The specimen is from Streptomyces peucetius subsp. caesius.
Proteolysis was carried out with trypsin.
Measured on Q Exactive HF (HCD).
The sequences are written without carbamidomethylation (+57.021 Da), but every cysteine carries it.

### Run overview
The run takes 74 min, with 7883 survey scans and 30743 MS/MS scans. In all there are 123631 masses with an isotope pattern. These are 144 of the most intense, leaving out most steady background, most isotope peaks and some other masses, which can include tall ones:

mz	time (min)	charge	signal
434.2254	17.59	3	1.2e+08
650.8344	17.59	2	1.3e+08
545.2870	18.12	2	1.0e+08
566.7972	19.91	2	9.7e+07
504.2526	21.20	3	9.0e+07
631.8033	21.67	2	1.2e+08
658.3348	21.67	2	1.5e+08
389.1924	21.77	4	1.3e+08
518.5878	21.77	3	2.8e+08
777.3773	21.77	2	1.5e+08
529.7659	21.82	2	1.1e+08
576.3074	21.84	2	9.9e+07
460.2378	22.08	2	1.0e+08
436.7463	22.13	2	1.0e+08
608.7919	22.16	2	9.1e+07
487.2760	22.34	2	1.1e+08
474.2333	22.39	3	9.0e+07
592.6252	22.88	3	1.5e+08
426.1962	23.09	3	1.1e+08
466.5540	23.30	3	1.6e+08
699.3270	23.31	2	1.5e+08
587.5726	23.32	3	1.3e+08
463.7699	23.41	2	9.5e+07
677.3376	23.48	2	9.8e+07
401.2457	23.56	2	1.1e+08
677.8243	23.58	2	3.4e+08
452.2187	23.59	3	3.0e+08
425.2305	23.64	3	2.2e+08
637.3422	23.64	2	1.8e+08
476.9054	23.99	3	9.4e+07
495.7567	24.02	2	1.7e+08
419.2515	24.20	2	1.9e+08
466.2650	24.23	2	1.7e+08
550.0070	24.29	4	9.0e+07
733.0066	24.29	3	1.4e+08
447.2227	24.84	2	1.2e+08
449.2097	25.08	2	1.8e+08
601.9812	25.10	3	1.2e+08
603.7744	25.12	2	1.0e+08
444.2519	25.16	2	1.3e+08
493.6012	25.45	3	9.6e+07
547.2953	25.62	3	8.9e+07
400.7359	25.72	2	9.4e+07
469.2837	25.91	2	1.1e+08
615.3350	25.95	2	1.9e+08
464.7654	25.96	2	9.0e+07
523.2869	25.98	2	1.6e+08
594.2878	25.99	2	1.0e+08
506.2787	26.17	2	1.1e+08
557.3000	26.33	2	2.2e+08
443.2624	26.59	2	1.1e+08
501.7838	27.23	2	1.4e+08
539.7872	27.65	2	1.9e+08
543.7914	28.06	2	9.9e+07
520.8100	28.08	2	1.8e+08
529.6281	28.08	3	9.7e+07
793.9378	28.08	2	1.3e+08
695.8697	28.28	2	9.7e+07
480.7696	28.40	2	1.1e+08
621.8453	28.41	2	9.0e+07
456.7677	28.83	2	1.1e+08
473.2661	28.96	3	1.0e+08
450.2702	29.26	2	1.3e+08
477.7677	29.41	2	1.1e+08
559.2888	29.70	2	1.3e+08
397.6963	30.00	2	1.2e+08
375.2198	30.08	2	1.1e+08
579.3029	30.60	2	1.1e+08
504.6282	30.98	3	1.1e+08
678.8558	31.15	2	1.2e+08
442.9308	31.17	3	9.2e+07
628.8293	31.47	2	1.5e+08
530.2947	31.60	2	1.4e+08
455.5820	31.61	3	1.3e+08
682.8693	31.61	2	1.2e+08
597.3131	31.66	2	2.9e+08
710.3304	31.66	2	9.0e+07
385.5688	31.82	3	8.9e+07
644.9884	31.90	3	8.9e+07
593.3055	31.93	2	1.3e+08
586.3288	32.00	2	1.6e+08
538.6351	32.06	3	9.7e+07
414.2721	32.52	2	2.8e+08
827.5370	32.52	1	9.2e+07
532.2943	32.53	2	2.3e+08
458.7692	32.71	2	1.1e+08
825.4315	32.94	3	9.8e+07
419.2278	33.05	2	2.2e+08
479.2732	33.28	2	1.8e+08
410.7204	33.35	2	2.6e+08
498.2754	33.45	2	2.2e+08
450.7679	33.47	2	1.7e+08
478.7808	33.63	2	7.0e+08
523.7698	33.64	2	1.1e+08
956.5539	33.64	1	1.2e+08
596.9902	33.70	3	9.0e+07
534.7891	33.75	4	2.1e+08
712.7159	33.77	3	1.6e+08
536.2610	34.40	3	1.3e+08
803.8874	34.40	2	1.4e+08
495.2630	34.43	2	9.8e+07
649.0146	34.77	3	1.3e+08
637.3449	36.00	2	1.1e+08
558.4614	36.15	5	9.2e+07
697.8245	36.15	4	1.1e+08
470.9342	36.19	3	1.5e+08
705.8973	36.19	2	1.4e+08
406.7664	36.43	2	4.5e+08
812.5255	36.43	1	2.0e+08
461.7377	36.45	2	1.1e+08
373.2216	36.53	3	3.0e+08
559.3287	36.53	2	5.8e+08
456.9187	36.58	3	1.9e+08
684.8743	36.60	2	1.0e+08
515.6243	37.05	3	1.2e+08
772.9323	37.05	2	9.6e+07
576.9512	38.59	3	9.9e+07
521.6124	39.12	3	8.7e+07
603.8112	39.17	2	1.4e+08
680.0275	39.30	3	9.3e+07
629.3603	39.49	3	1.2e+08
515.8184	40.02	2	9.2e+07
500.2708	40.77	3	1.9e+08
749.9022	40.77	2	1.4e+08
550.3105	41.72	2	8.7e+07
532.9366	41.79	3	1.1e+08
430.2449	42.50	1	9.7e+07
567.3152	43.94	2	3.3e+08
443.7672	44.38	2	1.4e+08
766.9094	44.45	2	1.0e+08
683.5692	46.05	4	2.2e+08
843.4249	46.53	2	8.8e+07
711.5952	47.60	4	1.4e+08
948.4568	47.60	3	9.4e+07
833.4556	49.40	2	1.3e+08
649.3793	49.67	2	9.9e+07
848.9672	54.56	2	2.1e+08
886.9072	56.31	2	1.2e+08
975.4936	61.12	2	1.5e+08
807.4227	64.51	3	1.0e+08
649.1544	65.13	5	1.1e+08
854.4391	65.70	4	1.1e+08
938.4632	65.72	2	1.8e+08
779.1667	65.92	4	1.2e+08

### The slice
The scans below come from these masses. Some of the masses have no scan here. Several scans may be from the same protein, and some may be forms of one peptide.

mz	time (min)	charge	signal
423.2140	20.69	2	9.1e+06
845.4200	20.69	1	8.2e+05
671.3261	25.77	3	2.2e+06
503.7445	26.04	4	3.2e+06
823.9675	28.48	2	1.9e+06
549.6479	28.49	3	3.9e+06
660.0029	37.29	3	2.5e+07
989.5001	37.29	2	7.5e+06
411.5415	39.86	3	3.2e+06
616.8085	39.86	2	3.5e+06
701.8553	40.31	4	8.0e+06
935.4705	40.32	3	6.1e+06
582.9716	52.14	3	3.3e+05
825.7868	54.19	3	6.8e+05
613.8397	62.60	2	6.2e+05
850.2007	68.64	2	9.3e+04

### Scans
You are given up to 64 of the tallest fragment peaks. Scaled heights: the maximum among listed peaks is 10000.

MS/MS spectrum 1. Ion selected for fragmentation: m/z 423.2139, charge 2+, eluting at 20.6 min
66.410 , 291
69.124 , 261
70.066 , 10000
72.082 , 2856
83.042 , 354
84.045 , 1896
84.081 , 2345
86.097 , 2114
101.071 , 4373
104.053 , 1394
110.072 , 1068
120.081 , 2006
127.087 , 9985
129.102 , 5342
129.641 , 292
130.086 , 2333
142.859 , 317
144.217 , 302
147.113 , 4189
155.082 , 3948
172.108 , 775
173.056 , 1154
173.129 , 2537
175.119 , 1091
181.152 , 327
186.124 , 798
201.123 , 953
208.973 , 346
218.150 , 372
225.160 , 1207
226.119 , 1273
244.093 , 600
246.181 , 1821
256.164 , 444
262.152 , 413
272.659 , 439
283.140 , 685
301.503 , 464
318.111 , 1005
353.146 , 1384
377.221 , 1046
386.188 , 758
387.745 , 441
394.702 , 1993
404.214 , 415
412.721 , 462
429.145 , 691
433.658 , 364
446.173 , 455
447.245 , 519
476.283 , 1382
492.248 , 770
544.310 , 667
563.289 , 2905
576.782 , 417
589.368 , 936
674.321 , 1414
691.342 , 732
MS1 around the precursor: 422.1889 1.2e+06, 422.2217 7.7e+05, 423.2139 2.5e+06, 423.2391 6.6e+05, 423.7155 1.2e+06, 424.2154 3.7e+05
Explained peaks:
imm. P 70.066
imm. V 72.082
imm. Q-NH3 84.045
imm. K-NH3 84.081
imm. Q 101.071
imm. M 104.053
a2 127.087
y1-H2O 129.102
y1-NH3 130.086
y1 147.113
b2 155.082
int PQ 226.119
y2 246.181
b3 283.140
int ADM 318.111
y3 377.221
y7-NH3++ 386.188
y7++ 394.702
int QADM 446.173
y4 492.248
y5 563.289
y6-NH3 674.321
y6 691.342
Peptide: GPQADMVK
Assignment confidence: 0.99

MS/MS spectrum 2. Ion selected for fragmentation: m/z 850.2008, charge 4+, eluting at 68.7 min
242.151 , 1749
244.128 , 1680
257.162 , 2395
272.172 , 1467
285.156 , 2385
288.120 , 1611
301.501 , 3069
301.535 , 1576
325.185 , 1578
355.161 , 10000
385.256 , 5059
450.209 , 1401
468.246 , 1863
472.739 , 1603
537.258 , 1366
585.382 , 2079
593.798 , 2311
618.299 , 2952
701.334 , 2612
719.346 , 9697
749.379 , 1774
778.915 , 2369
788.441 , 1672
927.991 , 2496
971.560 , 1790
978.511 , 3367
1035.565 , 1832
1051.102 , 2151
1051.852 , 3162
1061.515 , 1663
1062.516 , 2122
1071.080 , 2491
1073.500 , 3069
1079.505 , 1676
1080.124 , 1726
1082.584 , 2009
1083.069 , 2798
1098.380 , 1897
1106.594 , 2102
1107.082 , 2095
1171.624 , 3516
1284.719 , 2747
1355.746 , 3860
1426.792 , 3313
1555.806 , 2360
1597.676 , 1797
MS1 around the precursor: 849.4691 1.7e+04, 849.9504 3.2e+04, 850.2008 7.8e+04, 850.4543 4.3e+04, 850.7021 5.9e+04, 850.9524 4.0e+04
Explained peaks:
int QI 242.151
int TAD 288.120
int PEQ 355.161
y3 385.256
b5 450.209
int PEQI 468.246
b11++ 537.258
y5 585.382
b12++ 593.798
b7 618.299
b8-H2O 701.334
b8 719.346
y17++ 927.991
y18++ 978.511
b11 1073.500
y10 1171.624
y11 1284.719
y12 1355.746
y13 1426.792
y14 1555.806
Peptide: HAPGSPATPEQIAAITADIEAALDDVEKTVPIR as its M+1 isotope
Assignment confidence: 0.90

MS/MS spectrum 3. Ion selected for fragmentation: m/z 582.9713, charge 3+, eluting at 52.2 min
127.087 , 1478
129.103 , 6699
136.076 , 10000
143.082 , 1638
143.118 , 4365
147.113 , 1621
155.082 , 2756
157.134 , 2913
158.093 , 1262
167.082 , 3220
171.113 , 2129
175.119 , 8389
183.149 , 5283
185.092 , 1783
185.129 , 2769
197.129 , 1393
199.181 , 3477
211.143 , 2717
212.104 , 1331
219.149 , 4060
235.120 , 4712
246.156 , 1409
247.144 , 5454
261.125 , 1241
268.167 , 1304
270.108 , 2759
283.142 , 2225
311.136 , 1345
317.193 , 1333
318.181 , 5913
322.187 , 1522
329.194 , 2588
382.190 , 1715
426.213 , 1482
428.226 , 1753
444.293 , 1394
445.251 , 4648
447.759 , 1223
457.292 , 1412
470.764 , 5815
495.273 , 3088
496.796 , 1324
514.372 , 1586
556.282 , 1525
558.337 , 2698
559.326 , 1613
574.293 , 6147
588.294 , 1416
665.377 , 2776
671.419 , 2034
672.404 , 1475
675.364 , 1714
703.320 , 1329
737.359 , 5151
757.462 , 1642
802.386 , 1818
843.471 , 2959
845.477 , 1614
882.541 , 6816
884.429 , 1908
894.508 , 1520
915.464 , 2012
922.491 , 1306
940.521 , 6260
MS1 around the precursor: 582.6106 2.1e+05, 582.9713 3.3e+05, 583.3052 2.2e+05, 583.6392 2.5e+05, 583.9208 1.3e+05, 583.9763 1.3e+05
Explained peaks:
imm. Y 136.076
a2 143.118
y1-NH3 158.093
b2 171.113
y1 175.119
y2 246.156
b3 268.167
y3 317.193
int PHF 382.190
y4-NH3 428.226
y4 445.251
int PHFL 495.273
y5-H2O 556.282
y5 574.293
b6 665.377
y6 737.359
b8-H2O 845.477
y7 884.429
Peptide: AVPHFLPTFYEQAAR
Assignment confidence: 0.99

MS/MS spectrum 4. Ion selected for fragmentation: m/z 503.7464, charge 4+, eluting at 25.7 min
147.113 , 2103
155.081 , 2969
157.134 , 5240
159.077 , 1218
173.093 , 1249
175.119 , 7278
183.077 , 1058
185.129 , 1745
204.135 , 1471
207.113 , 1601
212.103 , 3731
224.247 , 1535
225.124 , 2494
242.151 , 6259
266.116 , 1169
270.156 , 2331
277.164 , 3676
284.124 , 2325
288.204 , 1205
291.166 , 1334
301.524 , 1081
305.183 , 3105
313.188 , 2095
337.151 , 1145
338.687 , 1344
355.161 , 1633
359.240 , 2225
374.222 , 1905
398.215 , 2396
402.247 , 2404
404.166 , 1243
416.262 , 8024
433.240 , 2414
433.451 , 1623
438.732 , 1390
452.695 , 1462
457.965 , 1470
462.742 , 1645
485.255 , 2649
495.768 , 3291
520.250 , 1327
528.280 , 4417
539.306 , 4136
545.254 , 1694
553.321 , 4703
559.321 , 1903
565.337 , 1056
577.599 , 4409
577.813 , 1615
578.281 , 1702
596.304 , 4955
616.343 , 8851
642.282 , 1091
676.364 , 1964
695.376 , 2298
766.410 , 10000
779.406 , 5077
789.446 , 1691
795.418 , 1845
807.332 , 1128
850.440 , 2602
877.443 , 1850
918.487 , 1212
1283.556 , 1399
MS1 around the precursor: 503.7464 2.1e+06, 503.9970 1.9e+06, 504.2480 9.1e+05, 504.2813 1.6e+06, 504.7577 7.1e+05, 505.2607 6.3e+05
Explained peaks:
a2 157.134
y1 175.119
b2 185.129
int GAI 242.151
y5++ 277.164
y2 288.204
y3 359.240
y8++ 398.215
y4 416.262
y17++++ 433.451
y9++ 462.742
y10++ 520.250
y16+++ 545.254
y5 553.321
y17+++ 577.599
y12++ 642.282
y8 795.418
y12 1283.556
Peptide: ALPPGVGHDEDEGGQHGAIR
Assignment confidence: 0.99

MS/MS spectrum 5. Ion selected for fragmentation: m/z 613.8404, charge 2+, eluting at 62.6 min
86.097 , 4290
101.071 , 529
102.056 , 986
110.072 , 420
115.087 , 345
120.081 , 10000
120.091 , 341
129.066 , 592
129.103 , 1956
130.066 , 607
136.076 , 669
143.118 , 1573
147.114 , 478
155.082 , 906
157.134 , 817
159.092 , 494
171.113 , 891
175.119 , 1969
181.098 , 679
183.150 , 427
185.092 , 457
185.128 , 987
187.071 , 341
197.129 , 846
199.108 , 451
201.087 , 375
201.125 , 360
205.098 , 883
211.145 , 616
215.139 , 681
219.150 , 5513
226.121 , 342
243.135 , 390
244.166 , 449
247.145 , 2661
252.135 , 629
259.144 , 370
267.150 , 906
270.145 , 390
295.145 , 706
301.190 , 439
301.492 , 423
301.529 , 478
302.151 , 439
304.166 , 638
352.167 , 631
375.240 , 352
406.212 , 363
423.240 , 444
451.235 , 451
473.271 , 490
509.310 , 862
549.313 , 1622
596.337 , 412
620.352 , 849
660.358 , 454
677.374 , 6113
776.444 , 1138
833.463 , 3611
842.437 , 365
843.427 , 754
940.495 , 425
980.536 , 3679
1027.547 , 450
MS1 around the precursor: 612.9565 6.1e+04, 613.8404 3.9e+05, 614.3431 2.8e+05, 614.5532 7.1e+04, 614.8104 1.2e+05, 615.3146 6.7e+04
Explained peaks:
imm. L/I 86.097
int GA-CO 101.071
imm. F 120.081
int GA 129.066
int GL-CO 143.118
int GL 171.113
y1 175.119
int FG 205.098
a2 219.150
b2 247.145
int FF-CO 267.150
int FF 295.145
int FGV 304.166
int FFG 352.167
a4 423.240
b4 451.235
y5 549.313
y6 620.352
b7-H2O 660.358
y7 677.374
y8 776.444
y9 833.463
y10 980.536
Peptide: VFFGVGAGGLFR
Assignment confidence: 0.99

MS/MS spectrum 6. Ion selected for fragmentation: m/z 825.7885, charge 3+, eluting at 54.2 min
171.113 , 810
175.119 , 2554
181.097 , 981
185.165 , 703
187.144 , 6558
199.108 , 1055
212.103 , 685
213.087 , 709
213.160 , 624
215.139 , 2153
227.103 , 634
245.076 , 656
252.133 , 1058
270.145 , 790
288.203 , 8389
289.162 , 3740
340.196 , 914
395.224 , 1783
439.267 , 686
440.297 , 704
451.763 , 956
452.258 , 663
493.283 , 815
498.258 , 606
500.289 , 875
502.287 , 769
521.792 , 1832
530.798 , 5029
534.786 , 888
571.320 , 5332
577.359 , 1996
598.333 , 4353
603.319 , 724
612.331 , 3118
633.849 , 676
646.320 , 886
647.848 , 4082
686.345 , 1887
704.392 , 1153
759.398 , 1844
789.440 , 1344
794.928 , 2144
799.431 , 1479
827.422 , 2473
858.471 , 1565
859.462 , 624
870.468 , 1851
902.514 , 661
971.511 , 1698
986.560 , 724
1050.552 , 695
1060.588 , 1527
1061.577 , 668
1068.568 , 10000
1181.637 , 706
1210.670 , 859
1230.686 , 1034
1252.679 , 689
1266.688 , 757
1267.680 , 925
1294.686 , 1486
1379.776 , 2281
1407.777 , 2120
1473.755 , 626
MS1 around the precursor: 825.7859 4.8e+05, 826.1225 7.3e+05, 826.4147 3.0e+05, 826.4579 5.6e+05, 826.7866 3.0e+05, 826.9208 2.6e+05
Explained peaks:
b2 171.113
y1 175.119
int PT-H2O 181.097
int LT-CO 187.144
int PT 199.108
int PD 213.087
int LT 215.139
int PTA-H2O 252.133
int PTA 270.145
y2 288.203
b7++ 395.224
b4 440.297
b8++ 451.763
b9-H2O++ 493.283
int PTALD 498.258
y4 500.289
b9++ 502.287
b10-H2O++ 521.792
b10++ 530.798
y10++ 534.786
y5 571.320
b5 577.359
b11-H2O++ 603.319
b11++ 612.331
b12++ 647.848
y6 686.345
b13++ 704.392
b7 789.440
b15-NH3++ 794.928
y7 799.431
y8 870.468
b8 902.514
y9 971.511
y10-H2O 1050.552
b10 1060.588
y10 1068.568
y11 1181.637
y12 1252.679
a12 1266.688
b12 1294.686
a13 1379.776
b13 1407.777
Peptide: GLIRHPDLTGYALPTALDAPDIR
Assignment confidence: 0.99

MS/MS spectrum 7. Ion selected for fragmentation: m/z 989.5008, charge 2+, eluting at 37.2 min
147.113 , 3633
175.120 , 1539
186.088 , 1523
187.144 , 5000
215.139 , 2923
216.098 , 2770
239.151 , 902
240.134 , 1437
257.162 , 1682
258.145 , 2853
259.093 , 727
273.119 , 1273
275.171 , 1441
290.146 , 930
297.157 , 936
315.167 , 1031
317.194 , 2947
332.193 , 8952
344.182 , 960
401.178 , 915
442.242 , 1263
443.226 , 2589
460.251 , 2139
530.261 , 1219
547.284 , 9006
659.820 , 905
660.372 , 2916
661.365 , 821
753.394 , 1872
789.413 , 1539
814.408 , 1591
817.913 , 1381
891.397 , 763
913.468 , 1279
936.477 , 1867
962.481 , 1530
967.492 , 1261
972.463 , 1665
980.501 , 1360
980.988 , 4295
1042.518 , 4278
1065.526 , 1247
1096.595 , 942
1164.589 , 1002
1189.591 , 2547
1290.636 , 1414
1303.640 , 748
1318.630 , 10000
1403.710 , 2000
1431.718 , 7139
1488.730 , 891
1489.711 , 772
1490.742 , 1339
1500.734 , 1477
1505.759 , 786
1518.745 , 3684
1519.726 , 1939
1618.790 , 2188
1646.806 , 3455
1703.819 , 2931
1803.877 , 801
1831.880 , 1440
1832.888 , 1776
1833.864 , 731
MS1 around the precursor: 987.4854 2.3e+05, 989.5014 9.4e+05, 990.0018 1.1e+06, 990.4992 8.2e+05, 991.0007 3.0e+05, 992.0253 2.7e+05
Explained peaks:
y1 147.113
int GQ 186.088
a2 187.144
b2 215.139
int SQ 216.098
y2-H2O 257.162
y2-NH3 258.145
int EE 259.093
int SQG 273.119
y2 275.171
y3-NH3 315.167
y3 332.193
b3 344.182
int SQGQ 401.178
y4-H2O 442.242
y4-NH3 443.226
y4 460.251
y5-NH3 530.261
y5 547.284
b11++ 659.820
y6 660.372
y13++ 753.394
y7 789.413
b7 814.408
y14++ 817.913
b8 913.468
y8 936.477
precursor-H2O++ 980.501
precursor-NH3++ 980.988
b9 1042.518
y9 1065.526
y10 1164.589
b10 1189.591
a11 1290.636
b11 1318.630
a12 1403.710
b12 1431.718
y13-NH3 1488.730
a13 1490.742
b13-H2O 1500.734
y13 1505.759
b13 1518.745
b14 1646.806
b15 1703.819
b16 1831.880
b16 isotope 1832.888
Peptide: TLEEGQRVEFEISQGQK
Assignment confidence: 0.99

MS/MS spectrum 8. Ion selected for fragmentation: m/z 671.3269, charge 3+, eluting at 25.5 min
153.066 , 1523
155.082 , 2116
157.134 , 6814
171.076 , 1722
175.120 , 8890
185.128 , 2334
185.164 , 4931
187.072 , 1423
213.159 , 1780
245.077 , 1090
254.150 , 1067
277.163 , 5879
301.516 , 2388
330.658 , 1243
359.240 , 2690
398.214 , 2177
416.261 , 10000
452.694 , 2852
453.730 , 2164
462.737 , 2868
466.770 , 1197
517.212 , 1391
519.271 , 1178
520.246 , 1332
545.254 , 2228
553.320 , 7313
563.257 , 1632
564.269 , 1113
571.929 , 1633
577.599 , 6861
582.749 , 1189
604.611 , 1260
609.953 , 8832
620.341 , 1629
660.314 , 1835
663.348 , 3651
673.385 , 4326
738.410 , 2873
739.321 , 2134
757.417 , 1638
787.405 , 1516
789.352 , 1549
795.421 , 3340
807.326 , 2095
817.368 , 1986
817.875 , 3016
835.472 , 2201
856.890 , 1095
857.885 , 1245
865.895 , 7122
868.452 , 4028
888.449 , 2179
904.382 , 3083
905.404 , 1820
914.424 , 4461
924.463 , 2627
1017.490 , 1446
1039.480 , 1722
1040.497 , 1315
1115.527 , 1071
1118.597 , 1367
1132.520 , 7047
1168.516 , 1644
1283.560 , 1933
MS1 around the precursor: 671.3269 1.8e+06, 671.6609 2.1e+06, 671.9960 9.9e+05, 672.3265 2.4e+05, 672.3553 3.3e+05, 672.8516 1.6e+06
Same neutral mass as scan 4, at another charge and at about the same time. Shared peaks include that scan's y5, y5++, y8, y8++, y9++, y10++, y12 and y17+++.
Explained peaks:
int PG 155.082
a2 157.134
y1 175.120
b2 185.128
int EG 187.072
int DE 245.077
int PGV 254.150
y5++ 277.163
y3 359.240
y8++ 398.214
y4 416.261
y9-H2O++ 453.730
y9++ 462.737
y10++ 520.246
y5 553.320
int PGVGHD 563.257
y17+++ 577.599
y18+++ 609.953
y14++ 739.321
y8 795.421
y16++ 817.368
y16++ isotope 817.875
y17-H2O++ 856.890
y17++ 865.895
y18++ 914.424
y9 924.463
y12 1283.560
Peptide: ALPPGVGHDEDEGGQHGAIR
Assignment confidence: 0.99

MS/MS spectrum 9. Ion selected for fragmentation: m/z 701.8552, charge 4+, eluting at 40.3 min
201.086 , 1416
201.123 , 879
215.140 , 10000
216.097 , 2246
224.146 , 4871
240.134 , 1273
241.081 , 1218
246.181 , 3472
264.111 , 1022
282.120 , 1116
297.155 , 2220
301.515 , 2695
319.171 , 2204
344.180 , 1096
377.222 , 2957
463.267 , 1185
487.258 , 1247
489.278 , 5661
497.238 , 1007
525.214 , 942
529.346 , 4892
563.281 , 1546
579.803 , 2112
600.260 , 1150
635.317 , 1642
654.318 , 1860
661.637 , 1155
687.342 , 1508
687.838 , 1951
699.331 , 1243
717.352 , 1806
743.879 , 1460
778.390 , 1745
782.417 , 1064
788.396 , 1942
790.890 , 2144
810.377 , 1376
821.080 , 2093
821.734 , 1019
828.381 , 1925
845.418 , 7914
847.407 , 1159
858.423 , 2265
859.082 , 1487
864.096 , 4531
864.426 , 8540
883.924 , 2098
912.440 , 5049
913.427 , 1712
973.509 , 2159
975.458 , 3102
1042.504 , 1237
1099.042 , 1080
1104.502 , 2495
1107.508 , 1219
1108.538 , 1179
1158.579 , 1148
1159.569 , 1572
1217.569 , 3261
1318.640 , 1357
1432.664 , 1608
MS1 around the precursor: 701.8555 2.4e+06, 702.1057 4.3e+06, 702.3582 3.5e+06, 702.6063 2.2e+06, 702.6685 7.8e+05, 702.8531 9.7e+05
Relative to scan 7, the neutral mass is about 826.40 Da heavier. The peaks in common include scan 7's b2, b3, b9 and b11. Moved by the same mass: that scan's y1 to 973.509 (y9 here), y3 to 1158.579 (y11 here).
Explained peaks:
b2 215.140
y2 246.181
int PQA 297.155
b3 344.180
y3 377.222
y9++ 487.258
y5 563.281
y11++ 579.803
y12-NH3++ 635.317
y13++ 687.342
y13++ isotope 687.838
y14++ 743.879
y7 788.396
y22+++ 821.080
y8-NH3 828.381
y8 845.418
y23+++ 864.096
y23+++ isotope 864.426
y9 973.509
b9 1042.504
y11 1158.579
b11 1318.640
Peptide: TLEEGQRVEFEISQGQKGPQADMVK
Assignment confidence: 0.99

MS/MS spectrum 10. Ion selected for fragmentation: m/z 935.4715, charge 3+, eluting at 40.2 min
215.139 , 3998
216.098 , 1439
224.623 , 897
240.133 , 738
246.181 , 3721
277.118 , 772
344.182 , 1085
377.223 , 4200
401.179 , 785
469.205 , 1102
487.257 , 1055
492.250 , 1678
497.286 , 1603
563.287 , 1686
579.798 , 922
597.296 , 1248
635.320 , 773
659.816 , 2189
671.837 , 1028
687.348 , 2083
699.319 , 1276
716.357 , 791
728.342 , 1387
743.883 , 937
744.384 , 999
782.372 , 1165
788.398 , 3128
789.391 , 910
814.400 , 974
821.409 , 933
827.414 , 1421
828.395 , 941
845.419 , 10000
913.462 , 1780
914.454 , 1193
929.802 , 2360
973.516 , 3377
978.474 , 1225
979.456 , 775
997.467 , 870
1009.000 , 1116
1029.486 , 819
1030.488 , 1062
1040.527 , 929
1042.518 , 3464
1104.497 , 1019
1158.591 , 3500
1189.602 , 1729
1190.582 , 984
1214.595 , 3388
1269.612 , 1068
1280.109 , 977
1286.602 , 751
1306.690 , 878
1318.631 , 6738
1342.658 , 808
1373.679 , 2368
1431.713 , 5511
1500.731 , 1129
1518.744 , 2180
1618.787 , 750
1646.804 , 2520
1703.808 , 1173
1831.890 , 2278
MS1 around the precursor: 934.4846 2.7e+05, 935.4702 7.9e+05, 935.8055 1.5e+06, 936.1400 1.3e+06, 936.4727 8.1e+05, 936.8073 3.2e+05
The same neutral mass as scan 9, at another charge and at about the same time. Recurring here: that scan's y7, y8, y9, y9++, y11, y11++, y13++ and y14++.
Explained peaks:
b2 215.139
int SQ 216.098
y2 246.181
int EF 277.118
b3 344.182
y3 377.223
int SQGQ 401.179
y9++ 487.257
y4 492.250
y5 563.287
y11++ 579.798
y12-NH3++ 635.320
b11++ 659.816
y13++ 687.348
b12++ 716.357
y14++ 743.883
y14++ isotope 744.384
y7 788.398
b7 814.400
y8-H2O 827.414
y8-NH3 828.395
y8 845.419
b8 913.462
precursor-NH3+++ 929.802
y9 973.516
b18++ 1009.000
b9 1042.518
y11 1158.591
b10 1189.602
b22++ 1214.595
y12-NH3 1269.612
b23++ 1280.109
b11 1318.631
y13 1373.679
b12 1431.713
b13-H2O 1500.731
b13 1518.744
b14 1646.804
b15 1703.808
b16 1831.890
Peptide: TLEEGQRVEFEISQGQKGPQADMVK
Assignment confidence: 0.99

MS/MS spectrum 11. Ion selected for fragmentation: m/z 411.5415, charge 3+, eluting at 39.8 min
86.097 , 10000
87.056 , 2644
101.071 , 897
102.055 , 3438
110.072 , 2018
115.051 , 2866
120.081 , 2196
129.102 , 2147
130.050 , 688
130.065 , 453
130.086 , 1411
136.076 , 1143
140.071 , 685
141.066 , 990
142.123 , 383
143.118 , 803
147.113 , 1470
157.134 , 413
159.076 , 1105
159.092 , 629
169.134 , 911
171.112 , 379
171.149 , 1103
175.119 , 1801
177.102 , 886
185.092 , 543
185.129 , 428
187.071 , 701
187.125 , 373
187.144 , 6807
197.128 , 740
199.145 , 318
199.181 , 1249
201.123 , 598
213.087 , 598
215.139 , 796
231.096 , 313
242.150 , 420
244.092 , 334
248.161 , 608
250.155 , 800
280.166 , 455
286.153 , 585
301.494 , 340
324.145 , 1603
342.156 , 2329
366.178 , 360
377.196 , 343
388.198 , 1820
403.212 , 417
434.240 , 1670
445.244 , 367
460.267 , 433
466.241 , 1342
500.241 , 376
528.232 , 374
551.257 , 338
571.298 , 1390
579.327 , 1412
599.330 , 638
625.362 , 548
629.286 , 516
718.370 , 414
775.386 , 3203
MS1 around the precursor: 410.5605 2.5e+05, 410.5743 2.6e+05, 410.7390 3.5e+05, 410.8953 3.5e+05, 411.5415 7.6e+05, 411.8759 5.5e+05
Explained peaks:
imm. L/I 86.097
a2 87.056
imm. E 102.055
imm. H 110.072
b2 115.051
imm. F 120.081
y1-H2O 129.102
y1-NH3 130.086
int IG-CO 143.118
y1 147.113
int GE-CO 159.076
imm. W 159.092
int IG 171.112
int GE 187.071
int TI-CO 187.144
int TI-H2O 197.128
int ET-H2O 213.087
int TI 215.139
int ET 231.096
b3 244.092
y2 248.161
y4++ 286.153
int HW 324.145
int GFH 342.156
y6++ 388.198
y3 434.240
int GFHW 528.232
y4 571.298
y5 718.370
y6 775.386
Peptide: GGETIGFHWTK
Assignment confidence: 0.99

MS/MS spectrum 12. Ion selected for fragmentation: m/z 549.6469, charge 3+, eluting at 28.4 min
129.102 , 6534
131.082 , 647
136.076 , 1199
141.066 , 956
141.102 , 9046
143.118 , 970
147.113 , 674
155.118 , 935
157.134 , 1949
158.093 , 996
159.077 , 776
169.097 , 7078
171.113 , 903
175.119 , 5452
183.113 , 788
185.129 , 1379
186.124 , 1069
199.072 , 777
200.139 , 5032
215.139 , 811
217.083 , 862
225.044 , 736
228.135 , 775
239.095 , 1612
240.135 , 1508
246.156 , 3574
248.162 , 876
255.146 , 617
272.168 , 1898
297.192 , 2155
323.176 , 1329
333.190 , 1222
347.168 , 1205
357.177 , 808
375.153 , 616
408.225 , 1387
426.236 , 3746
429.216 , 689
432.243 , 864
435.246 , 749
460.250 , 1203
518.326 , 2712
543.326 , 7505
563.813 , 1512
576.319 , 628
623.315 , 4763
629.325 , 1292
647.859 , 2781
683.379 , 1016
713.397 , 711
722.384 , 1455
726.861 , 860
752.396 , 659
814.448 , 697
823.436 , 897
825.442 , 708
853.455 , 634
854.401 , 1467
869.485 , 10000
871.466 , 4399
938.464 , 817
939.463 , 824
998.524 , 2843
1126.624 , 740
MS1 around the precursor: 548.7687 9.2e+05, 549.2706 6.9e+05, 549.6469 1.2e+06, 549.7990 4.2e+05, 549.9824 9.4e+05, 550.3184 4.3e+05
Explained peaks:
a2 157.134
y1-NH3 158.093
y1 175.119
b2 185.129
int APA 240.135
y5++ 272.168
int PAK 297.192
y3 333.190
y8-H2O++ 426.236
y8++ 435.246
y5 543.326
y10++ 563.813
y12++ 647.859
y13++ 683.379
y8 869.485
y9 998.524
y10 1126.624
Peptide: LAPAPAKEPTQPLTGR
Assignment confidence: 0.99

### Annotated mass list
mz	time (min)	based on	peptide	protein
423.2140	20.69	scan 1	GPQADMVK	Cold-shock protein (A0ABY6I7D8)
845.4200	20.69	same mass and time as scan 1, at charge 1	GPQADMVK	Cold-shock protein (A0ABY6I7D8)
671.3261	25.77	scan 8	ALPPGVGHDEDEGGQHGAIR	-
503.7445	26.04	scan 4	ALPPGVGHDEDEGGQHGAIR	-
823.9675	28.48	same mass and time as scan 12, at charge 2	LAPAPAKEPTQPLTGR	-
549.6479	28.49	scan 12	LAPAPAKEPTQPLTGR	-
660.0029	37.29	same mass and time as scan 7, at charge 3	TLEEGQRVEFEISQGQK	Cold-shock protein (A0ABY6I7D8)
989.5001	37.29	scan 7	TLEEGQRVEFEISQGQK	Cold-shock protein (A0ABY6I7D8)
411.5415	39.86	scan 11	GGETIGFHWTK	-
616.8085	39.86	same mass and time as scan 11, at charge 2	GGETIGFHWTK	-
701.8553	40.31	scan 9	TLEEGQRVEFEISQGQKGPQADMVK	Cold-shock protein (A0ABY6I7D8)
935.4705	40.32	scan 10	TLEEGQRVEFEISQGQKGPQADMVK	Cold-shock protein (A0ABY6I7D8)
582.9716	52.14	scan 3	AVPHFLPTFYEQAAR	-
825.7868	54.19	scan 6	GLIRHPDLTGYALPTALDAPDIR	-
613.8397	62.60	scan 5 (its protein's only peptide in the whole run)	VFFGVGAGGLFR	Protein phosphatase 2C domain-containing protein (A0ABY6IHC3) (rests on one peptide)
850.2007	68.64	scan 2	HAPGSPATPEQIAAITADIEAALDDVEKTVPIR as its M+1 isotope	-

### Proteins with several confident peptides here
- Scans 1, 7, 9 and 10: 3 peptides of Cold-shock protein (OGH68_16420, A0ABY6I7D8). These scans cover residues 40-64 of its 67 residues.